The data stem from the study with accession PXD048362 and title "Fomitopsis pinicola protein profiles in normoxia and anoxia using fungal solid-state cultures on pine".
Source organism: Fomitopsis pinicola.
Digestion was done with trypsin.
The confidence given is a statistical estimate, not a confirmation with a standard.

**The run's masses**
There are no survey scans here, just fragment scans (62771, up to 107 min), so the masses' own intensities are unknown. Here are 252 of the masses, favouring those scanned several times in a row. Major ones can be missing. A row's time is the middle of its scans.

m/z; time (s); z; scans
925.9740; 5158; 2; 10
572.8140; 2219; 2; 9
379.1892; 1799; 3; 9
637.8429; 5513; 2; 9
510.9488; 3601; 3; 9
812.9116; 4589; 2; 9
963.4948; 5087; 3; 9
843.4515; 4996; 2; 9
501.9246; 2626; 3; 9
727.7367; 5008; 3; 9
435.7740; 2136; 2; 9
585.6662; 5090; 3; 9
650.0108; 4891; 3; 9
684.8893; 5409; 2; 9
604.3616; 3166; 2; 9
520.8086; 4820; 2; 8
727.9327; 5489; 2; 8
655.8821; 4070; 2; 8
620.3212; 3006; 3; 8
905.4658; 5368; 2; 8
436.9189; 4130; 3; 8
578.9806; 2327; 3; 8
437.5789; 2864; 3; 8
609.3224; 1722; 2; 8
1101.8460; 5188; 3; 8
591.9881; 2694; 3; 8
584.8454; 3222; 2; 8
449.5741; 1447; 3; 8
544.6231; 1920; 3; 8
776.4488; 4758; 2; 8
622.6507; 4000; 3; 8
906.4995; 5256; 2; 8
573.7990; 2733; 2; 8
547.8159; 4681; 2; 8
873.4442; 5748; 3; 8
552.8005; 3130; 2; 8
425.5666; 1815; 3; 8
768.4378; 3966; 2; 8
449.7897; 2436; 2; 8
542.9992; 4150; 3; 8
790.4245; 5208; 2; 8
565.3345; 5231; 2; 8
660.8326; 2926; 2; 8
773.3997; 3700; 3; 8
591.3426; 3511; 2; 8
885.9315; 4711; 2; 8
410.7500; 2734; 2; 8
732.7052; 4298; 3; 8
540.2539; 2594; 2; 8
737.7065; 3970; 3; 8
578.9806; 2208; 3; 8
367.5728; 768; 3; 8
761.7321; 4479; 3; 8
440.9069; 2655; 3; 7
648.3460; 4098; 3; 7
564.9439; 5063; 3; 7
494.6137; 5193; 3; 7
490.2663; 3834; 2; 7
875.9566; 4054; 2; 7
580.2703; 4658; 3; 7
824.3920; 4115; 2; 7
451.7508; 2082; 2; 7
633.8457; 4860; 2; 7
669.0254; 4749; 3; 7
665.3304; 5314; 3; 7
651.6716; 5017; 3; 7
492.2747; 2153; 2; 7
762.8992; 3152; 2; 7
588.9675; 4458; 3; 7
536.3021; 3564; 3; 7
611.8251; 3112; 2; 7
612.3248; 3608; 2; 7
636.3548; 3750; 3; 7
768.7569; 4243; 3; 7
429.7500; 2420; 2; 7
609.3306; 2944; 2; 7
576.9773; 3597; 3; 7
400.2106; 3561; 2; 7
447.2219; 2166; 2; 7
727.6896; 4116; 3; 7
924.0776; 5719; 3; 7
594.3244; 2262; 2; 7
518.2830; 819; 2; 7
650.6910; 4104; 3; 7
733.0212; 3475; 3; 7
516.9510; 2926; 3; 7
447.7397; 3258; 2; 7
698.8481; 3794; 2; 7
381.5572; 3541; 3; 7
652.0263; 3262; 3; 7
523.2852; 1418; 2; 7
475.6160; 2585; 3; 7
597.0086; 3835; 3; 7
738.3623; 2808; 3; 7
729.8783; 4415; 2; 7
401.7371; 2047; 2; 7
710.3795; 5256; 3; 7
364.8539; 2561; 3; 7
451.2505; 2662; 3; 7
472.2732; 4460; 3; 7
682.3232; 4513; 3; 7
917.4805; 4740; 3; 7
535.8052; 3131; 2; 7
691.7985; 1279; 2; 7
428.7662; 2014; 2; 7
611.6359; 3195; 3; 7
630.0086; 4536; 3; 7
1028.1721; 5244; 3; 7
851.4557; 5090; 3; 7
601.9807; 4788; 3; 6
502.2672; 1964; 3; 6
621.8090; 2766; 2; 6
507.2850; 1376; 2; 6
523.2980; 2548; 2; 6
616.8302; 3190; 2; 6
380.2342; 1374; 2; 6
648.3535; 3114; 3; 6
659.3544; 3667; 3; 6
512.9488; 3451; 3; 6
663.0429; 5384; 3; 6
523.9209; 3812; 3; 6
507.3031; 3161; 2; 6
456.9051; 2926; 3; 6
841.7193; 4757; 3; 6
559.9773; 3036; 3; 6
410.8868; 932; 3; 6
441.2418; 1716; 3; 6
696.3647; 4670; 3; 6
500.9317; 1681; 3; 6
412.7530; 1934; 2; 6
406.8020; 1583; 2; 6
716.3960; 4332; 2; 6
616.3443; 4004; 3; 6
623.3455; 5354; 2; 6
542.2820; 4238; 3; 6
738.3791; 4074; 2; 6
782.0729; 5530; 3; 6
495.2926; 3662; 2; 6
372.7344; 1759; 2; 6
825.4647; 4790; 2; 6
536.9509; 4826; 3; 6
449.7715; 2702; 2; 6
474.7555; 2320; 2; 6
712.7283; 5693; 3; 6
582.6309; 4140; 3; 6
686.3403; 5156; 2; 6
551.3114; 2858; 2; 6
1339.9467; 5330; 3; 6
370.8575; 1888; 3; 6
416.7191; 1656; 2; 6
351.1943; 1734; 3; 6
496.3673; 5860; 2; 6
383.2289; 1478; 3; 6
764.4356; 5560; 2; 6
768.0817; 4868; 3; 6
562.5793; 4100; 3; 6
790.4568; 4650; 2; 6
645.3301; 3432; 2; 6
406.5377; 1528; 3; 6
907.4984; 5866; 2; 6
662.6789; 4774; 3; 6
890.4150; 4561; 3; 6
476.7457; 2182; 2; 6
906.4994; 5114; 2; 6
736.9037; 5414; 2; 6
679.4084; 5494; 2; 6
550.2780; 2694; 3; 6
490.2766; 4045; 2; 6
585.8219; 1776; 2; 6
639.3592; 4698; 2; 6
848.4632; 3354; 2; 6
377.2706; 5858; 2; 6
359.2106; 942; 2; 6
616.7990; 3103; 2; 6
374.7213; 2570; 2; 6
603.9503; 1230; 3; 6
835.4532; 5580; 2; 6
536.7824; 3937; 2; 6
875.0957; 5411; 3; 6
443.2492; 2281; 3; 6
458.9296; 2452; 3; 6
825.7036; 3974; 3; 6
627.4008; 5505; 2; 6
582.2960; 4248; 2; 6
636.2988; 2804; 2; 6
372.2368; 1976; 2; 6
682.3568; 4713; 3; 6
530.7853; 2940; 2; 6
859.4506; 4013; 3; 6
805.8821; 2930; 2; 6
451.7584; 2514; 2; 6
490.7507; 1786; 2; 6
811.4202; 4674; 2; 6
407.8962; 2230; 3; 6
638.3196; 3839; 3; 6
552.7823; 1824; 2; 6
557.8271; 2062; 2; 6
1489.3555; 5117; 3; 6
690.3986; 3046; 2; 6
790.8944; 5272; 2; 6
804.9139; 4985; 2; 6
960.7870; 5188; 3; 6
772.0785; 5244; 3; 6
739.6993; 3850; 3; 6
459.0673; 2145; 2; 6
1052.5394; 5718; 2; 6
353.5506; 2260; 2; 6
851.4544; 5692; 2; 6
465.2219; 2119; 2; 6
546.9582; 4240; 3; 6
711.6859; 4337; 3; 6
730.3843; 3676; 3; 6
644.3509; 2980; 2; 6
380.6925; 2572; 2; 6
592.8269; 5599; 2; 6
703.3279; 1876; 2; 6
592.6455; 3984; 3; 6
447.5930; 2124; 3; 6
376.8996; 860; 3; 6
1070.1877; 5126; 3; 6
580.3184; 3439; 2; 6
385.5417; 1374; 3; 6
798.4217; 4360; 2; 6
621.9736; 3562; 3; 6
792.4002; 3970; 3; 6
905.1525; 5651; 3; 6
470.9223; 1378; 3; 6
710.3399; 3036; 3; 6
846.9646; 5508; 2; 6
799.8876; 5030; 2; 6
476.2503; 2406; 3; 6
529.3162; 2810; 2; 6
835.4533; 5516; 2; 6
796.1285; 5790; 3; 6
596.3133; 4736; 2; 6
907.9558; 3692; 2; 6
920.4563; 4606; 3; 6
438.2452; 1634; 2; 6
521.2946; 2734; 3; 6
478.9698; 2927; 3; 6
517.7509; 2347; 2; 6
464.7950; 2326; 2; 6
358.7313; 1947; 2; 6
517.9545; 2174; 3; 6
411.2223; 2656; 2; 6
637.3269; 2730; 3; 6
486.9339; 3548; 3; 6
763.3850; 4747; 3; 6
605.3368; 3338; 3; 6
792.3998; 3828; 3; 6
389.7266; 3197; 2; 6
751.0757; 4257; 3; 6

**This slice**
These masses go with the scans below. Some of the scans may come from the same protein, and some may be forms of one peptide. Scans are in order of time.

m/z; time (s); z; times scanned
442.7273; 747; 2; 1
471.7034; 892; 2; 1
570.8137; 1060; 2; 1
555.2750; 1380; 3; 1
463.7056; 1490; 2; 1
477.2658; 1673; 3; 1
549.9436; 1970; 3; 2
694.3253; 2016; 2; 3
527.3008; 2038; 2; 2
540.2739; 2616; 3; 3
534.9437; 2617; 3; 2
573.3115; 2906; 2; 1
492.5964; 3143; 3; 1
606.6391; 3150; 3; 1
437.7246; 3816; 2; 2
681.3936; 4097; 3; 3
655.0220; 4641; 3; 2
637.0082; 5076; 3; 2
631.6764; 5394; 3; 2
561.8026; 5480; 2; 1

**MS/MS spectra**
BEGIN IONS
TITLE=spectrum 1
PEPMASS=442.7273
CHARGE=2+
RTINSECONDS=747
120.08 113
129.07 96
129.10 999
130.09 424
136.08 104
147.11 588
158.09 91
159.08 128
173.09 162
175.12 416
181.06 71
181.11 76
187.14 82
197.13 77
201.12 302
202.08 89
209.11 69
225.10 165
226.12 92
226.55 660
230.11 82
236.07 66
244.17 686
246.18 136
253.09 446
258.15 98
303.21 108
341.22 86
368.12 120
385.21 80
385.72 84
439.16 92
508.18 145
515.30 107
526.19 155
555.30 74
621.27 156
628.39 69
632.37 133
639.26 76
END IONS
Proposed peptide: DHDASLVK (very strong, 99%)
Identified fragments:
y1 147.11
y2 246.18
y6 632.37
y7++ 385.21
b2 253.09
b3 368.12
b4 439.16
b5 526.19
b6 639.26
y1-H2O 129.10
y1-NH3 130.09
b5-H2O 508.18
b6-H2O 621.27
a2 225.10

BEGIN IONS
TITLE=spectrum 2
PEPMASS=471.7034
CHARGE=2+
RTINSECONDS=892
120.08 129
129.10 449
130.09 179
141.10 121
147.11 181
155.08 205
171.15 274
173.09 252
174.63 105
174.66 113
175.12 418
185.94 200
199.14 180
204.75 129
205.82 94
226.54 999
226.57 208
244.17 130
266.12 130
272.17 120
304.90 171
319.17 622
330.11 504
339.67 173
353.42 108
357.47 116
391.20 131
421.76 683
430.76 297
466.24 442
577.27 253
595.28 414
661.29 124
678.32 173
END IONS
Proposed peptide: EAM[Oxidation]EFSGR (very strong, 98%)
Identified fragments:
y1 175.12
y3 319.17
y4 466.24
y5 595.28
y5-H2O 577.27
y6-CH4SO 678.32
b3-H2O 330.11
a2 173.09
immonium F 120.08

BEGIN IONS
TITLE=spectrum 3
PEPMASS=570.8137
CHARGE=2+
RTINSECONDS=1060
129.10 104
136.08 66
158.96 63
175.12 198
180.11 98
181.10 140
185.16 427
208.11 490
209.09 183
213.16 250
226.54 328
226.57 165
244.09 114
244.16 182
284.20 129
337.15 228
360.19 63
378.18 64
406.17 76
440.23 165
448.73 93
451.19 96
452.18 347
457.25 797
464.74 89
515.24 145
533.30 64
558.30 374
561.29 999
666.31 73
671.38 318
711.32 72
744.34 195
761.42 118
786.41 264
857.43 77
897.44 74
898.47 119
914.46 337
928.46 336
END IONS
Proposed peptide: VIALTQHC[Carbamidomethyl]AK (very strong, 99%)
Identified fragments:
y3 378.18
y4 515.24
y6 744.34
y7 857.43
y8 928.46
y8++ 464.74
b2 213.16
b3 284.20
y1-H2O 129.10
a2 185.16
Apparently also in the isolation window: QPQDLTPGQR (2+), giving y1 175.12, y4 457.25, y5 558.30, y6 671.38, y7 786.41, y8 914.46

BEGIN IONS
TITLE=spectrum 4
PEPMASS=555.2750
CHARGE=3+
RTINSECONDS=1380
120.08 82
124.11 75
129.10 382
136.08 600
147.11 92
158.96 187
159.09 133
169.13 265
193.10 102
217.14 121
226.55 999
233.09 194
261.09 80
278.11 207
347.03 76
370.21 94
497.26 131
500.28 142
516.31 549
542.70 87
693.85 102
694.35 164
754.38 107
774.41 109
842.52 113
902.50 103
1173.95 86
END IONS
Proposed peptide: YNPGGM[Oxidation]DAGVAVPGSKK (strong, 90%)
Identified fragments:
y1 147.11
y5 516.31
y9 842.52
y15++ 693.85
b2 278.11
y1-H2O 129.10
b2-NH3 261.09
internal PGSK 370.21
immonium Y 136.08
y15++ iso1 694.35

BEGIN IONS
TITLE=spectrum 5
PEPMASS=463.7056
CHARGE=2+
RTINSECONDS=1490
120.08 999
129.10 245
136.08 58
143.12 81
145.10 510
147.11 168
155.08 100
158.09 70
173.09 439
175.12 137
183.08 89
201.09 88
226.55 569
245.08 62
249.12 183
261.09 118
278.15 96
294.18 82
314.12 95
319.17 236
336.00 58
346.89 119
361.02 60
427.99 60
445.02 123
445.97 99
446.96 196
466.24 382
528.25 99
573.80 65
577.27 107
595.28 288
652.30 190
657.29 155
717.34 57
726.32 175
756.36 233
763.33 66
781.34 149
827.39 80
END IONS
Against scan 2, the neutral mass is about 16.00 Da lighter. The peaks in common include that scan's y1, y3, y4 and y5.
Proposed peptide: EAMEFSGR (very strong, 99%)
Identified fragments:
y1 175.12
y3 319.17
y4 466.24
y5 595.28
y6 726.32
b2 201.09
y1-NH3 158.09
y5-H2O 577.27
b2-H2O 183.08
b3-H2O 314.12
a2 173.09
internal ME 261.09
immonium F 120.08

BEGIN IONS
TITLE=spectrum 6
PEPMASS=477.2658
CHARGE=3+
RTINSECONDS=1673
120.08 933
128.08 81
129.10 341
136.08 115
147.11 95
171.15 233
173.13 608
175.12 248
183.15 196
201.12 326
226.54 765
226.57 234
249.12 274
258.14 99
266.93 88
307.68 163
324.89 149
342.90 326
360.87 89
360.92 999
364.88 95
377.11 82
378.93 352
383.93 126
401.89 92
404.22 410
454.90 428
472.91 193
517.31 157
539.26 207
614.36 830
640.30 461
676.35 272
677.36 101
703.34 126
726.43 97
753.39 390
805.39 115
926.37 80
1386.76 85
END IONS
Proposed peptide: VVKEC[Carbamidomethyl]SLPITGAR (strong, 90%)
Identified fragments:
y1 175.12
y4 404.22
y5 517.31
y6 614.36
y6++ 307.68
b6 703.34
a2 171.15

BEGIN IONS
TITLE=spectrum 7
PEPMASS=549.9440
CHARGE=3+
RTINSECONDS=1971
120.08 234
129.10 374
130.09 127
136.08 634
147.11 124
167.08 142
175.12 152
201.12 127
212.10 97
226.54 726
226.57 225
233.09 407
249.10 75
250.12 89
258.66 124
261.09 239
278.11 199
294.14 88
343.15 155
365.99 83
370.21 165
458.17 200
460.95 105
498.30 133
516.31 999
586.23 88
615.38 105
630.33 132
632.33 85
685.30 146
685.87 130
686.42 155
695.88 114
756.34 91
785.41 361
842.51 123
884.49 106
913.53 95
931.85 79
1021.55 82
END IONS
Relative to scan 4, the neutral mass is about 15.99 Da lighter. Recurring here: that scan's b2, y1, y5 and y9.
Proposed peptide: YNPGGMDAGVAVPGSKK (strong, 90%)
Identified fragments:
y1 147.11
y5 516.31
y5++ 258.66
y6 615.38
y7 686.42
y9 842.51
b2 278.11
y1-H2O 129.10
y1-NH3 130.09
y5-H2O 498.30
b2-NH3 261.09
a2 250.12
internal NP 212.10
internal PGGM 343.15
internal PGSK 370.21
immonium Y 136.08

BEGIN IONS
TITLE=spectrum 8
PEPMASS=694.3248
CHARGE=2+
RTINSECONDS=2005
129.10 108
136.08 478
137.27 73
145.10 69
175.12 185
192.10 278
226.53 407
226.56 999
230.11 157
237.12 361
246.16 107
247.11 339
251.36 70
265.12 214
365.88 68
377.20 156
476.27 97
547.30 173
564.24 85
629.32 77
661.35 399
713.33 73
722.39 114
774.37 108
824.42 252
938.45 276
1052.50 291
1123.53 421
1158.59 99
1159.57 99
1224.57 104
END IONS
Proposed peptide: YTANNYNAVMAR (very strong, 99%)
Identified fragments:
y1 175.12
y2 246.16
y3 377.20
y4 476.27
y5 547.30
y6 661.35
y7 824.42
y8 938.45
y9 1052.50
y10 1123.53
b2 265.12
b5 564.24
b2-H2O 247.11
a2 237.12
immonium Y 136.08

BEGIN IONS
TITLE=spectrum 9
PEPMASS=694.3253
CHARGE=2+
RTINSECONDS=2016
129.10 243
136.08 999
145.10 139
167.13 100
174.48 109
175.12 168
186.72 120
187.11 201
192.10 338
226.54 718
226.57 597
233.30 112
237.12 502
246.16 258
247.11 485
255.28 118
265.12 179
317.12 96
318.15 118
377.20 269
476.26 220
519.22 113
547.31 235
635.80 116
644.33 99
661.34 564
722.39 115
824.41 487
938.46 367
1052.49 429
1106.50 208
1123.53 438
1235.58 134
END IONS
Same precursor as scan 8 and at about the same time. The peaks in common include that scan's y3, y4, y5, y6, y7, y8, y9 and y10.
Proposed peptide: YTANNYNAVMAR (very strong, 99%)
Identified fragments:
y1 175.12
y2 246.16
y3 377.20
y4 476.26
y5 547.31
y6 661.34
y7 824.41
y8 938.46
y9 1052.49
y10 1123.53
b2 265.12
y10-NH3 1106.50
b2-H2O 247.11
b3-H2O 318.15
a2 237.12
immonium Y 136.08

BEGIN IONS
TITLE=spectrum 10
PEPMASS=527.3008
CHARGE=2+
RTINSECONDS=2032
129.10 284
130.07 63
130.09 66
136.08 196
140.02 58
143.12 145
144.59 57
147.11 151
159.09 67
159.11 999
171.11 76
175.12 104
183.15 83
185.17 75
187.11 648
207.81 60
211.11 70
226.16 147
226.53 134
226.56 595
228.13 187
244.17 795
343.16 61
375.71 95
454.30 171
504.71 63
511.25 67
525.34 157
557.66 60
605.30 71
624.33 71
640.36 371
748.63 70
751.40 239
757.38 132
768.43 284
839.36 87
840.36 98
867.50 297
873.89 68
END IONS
Proposed peptide: SVVQDAPIPK (very strong, 99%)
Identified fragments:
y1 147.11
y2 244.17
y4 454.30
y5 525.34
y6 640.36
y7 768.43
y8 867.50
b2 187.11
y1-H2O 129.10
y1-NH3 130.09
y2-H2O 226.16
y7-NH3 751.40
y7-H2O++ 375.71
b5-H2O 511.25
a2 159.11
internal VQ 228.13
internal VQD 343.16

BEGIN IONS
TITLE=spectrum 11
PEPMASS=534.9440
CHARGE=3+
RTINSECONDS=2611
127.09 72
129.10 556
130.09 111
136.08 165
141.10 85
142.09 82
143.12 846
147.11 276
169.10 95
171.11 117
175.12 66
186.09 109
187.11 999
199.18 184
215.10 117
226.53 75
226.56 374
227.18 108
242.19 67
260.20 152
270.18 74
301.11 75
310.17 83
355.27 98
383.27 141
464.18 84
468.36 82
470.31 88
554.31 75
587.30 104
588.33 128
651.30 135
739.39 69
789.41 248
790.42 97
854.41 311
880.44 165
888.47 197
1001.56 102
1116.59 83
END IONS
Proposed peptide: GIGGAMDLVSNPDKTK (strong, 90%)
Identified fragments:
y1 147.11
y5 588.33
y7 789.41
y8 888.47
y9 1001.56
y10 1116.59
b2 171.11
y1-H2O 129.10
y1-NH3 130.09
a2 143.12
internal GGA 186.09

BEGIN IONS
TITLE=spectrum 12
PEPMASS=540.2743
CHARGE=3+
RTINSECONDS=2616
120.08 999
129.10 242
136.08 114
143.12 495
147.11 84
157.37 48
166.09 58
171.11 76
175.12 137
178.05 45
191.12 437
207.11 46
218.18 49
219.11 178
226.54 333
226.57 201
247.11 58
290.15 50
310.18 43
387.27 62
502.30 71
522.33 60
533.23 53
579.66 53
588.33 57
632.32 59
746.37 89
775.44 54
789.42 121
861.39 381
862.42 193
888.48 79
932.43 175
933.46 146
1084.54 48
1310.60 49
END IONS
Relative to scan 11, the neutral mass is about 15.99 Da heavier. Shared peaks include scan 11's b2, y1, y7 and y8.
Proposed peptide: GIGGAM[Oxidation]DLVSNPDKTK (strong, 90%)
Identified fragments:
y1 147.11
y7 789.42
y8 888.48
y11++ 632.32
b2 171.11
y1-H2O 129.10
a2 143.12
Apparently also in the isolation window: FADEDDVLR (2+), giving y1 175.12, b2 219.11, y3 387.27, y6 746.37, y7 861.39, y8 932.43

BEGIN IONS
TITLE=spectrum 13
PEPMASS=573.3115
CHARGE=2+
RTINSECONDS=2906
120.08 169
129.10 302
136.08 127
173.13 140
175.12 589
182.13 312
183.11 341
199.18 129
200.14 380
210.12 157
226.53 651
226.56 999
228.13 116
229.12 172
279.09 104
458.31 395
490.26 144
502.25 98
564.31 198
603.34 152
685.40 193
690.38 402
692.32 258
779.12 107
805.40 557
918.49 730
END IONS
Proposed peptide: QVLDSLTVDR (very strong, 99%)
Identified fragments:
y1 175.12
y4 490.26
y5 603.34
y6 690.38
y7 805.40
y8 918.49
b2 228.13
b2-H2O 210.12
a2 200.14
prec-H2O++ 564.31
internal LD 229.12

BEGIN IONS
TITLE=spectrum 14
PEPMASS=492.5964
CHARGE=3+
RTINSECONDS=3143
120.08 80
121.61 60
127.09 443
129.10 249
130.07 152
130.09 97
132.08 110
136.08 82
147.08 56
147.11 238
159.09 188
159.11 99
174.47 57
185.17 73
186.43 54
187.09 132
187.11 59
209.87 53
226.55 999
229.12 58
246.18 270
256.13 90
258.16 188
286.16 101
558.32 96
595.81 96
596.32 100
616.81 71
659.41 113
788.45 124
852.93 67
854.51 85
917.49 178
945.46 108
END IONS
Proposed peptide: VWSSVEEAVKDVK (very strong, 99%)
Identified fragments:
y1 147.11
y2 246.18
y6 659.41
y7 788.45
y8 917.49
y11++ 595.81
b2 286.16
y1-H2O 129.10
y1-NH3 130.09
a2 258.16
immonium W 159.09

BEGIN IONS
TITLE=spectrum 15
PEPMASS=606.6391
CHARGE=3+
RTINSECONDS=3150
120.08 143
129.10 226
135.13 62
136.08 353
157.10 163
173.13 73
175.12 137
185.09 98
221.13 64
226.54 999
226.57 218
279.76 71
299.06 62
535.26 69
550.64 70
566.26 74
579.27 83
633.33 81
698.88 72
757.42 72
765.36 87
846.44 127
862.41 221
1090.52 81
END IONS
Proposed peptide: SPSSLAGKIDPWSTESR (strong, 90%)
Identified fragments:
y1 175.12
y5 579.27
y6 765.36
y7 862.41
y9 1090.52
b2 185.09
a2 157.10

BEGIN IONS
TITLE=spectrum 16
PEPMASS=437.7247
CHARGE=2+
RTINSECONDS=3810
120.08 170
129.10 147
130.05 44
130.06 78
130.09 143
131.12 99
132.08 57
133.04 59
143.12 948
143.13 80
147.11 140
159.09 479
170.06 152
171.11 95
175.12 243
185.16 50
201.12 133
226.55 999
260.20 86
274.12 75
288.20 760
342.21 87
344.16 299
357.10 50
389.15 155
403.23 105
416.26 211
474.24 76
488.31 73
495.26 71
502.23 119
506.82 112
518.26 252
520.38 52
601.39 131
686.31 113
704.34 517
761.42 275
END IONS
Proposed peptide: GLWDDIR (strong, 85%)
Identified fragments:
y1 175.12
y2 288.20
y3 403.23
y4 518.26
y5 704.34
b2 171.11
y5-NH3++ 344.16
a2 143.12
immonium W 159.09

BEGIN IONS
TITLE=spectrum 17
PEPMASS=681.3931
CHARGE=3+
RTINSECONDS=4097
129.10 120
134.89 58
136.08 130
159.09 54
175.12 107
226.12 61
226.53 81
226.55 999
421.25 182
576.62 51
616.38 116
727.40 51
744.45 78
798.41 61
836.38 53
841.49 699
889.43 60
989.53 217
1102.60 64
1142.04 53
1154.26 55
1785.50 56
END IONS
Proposed peptide: YLKGEVGIELVPQGTLVAR (strong, 90%)
Identified fragments:
y1 175.12
y6 616.38
y7 744.45
y8 841.49
y8++ 421.25
b9 989.53
internal PQ 226.12
immonium Y 136.08

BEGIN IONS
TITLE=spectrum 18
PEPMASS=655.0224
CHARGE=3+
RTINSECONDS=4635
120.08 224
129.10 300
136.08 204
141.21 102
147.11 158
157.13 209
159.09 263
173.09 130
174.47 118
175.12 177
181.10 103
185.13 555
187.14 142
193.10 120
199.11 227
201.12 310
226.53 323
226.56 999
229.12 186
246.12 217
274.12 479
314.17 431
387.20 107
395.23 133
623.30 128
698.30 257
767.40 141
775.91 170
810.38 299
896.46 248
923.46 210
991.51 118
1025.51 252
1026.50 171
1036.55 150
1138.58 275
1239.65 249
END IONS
Proposed peptide: LAEVPTITIEEIEAHAAR (very strong, 99%)
Identified fragments:
y1 175.12
y7 767.40
y8 896.46
y9 1025.51
y10 1138.58
y11 1239.65
y14++ 775.91
b2 185.13
b3 314.17
b4-H2O 395.23
a2 157.13

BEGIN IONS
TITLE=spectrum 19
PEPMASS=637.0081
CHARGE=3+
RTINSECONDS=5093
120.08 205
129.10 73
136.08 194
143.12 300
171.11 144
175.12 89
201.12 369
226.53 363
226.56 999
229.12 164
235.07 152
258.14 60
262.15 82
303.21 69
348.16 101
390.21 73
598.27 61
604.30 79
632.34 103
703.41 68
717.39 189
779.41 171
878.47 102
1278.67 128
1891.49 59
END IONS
Proposed peptide: AVSM[Oxidation]IITDLAVFDVDRK (strong, 90%)
Identified fragments:
y2 303.21
y5 632.34
y6 779.41
y6++ 390.21
y7 878.47
y11 1278.67
b2 171.11
b3 258.14
y1-H2O 129.10
a2 143.12
internal SM[Oxidation]I 348.16
immonium F 120.08

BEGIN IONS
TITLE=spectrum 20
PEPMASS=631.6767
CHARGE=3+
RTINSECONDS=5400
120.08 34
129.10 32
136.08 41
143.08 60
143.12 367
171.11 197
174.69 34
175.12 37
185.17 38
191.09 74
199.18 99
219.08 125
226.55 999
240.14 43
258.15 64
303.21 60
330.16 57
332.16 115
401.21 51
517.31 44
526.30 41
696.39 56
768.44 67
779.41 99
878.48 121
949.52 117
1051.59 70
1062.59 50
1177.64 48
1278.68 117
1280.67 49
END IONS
Relative to scan 19, this peptide measures about 15.99 Da lighter. The peaks in common include that scan's b2, b3, y2, y6, y7 and y11.
Proposed peptide: AVSMIITDLAVFDVDRK (very strong, 99%)
Identified fragments:
y2 303.21
y4 517.31
y6 779.41
y7 878.48
y8 949.52
y9 1062.59
y11 1278.68
y12++ 696.39
b2 171.11
b3 258.15
y1-H2O 129.10
b3-H2O 240.14
a2 143.12
internal SM-CO 191.09
internal SM 219.08
internal ITD 330.16
internal SMI 332.16
internal TDLA 401.21
immonium F 120.08

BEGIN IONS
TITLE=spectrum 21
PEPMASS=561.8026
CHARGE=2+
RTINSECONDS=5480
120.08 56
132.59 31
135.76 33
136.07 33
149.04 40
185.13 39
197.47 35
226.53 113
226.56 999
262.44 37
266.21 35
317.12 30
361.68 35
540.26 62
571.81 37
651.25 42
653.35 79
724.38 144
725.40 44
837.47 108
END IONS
Proposed peptide: ADVIALFMSR (weak, 45%); ADVLALFMSR (weak, 45%)
I/L variants: identical fragment masses.
Identified fragments under the best match:
y4 540.26
y5 653.35
y6 724.38
y7 837.47
immonium F 120.08

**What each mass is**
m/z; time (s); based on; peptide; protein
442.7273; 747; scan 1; DHDASLVK; Insulin-degrading enzyme (S8E2K7)
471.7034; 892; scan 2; EAM[Oxidation]EFSGR; Succinyl-CoA:3-ketoacid-coenzyme A transferase (S8EPL1)
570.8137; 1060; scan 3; VIALTQHC[Carbamidomethyl]AK; Succinyl-CoA:3-ketoacid-coenzyme A transferase (S8EPL1)
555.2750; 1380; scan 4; YNPGGM[Oxidation]DAGVAVPGSKK; Succinyl-CoA:3-ketoacid-coenzyme A transferase (S8EPL1)
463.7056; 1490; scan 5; EAMEFSGR; Succinyl-CoA:3-ketoacid-coenzyme A transferase (S8EPL1)
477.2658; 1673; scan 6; VVKEC[Carbamidomethyl]SLPITGAR; Succinyl-CoA:3-ketoacid-coenzyme A transferase (S8EPL1)
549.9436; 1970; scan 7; YNPGGMDAGVAVPGSKK; Succinyl-CoA:3-ketoacid-coenzyme A transferase (S8EPL1)
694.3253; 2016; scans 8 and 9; YTANNYNAVMAR; Succinyl-CoA:3-ketoacid-coenzyme A transferase (S8EPL1)
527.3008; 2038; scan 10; SVVQDAPIPK; Succinyl-CoA:3-ketoacid-coenzyme A transferase (S8EPL1)
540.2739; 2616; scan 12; GIGGAM[Oxidation]DLVSNPDKTK; Succinyl-CoA:3-ketoacid-coenzyme A transferase (S8EPL1)
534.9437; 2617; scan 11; GIGGAMDLVSNPDKTK; Succinyl-CoA:3-ketoacid-coenzyme A transferase (S8EPL1)
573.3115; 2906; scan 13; QVLDSLTVDR; Insulin-degrading enzyme (S8E2K7)
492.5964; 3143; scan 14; VWSSVEEAVKDVK; Succinyl-CoA:3-ketoacid-coenzyme A transferase (S8EPL1)
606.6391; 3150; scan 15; SPSSLAGKIDPWSTESR; TLC domain-containing protein (S8FRB3)
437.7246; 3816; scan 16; GLWDDIR; TLC domain-containing protein (S8FRB3)
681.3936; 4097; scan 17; YLKGEVGIELVPQGTLVAR; Succinyl-CoA:3-ketoacid-coenzyme A transferase (S8EPL1)
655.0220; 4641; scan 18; LAEVPTITIEEIEAHAAR; Insulin-degrading enzyme (S8E2K7)
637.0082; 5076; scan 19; AVSM[Oxidation]IITDLAVFDVDRK; Succinyl-CoA:3-ketoacid-coenzyme A transferase (S8EPL1)
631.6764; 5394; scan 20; AVSMIITDLAVFDVDRK; Succinyl-CoA:3-ketoacid-coenzyme A transferase (S8EPL1)
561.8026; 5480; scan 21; ADVIALFMSR (I or L uncertain); Insulin-degrading enzyme (S8E2K7)

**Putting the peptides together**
- Scans 1, 13, 18 and 21: 4 peptides of Insulin-degrading enzyme (FOMPIDRAFT_70874, S8E2K7, Fomitopsis schrenkii). These scans cover residues 437-446, 676-693, 897-904 and 909-918 of its 1063 residues.
- Scans 2, 3, 4, 5, 6, 7, 8, 9, 10, 11, 12, 14, 17, 19 and 20: 10 peptides of Succinyl-CoA:3-ketoacid-coenzyme A transferase (FOMPIDRAFT_158854, S8EPL1, Fomitopsis schrenkii). These scans cover residues 31-40, 44-56, 129-147, 177-201, 231-242, 432-457 and 463-492 of its 527 residues.
- Scans 15 and 16: 2 peptides of TLC domain-containing protein (FOMPIDRAFT_1058579, S8FRB3, Fomitopsis schrenkii). These scans cover residues 51-74 of its 414 residues.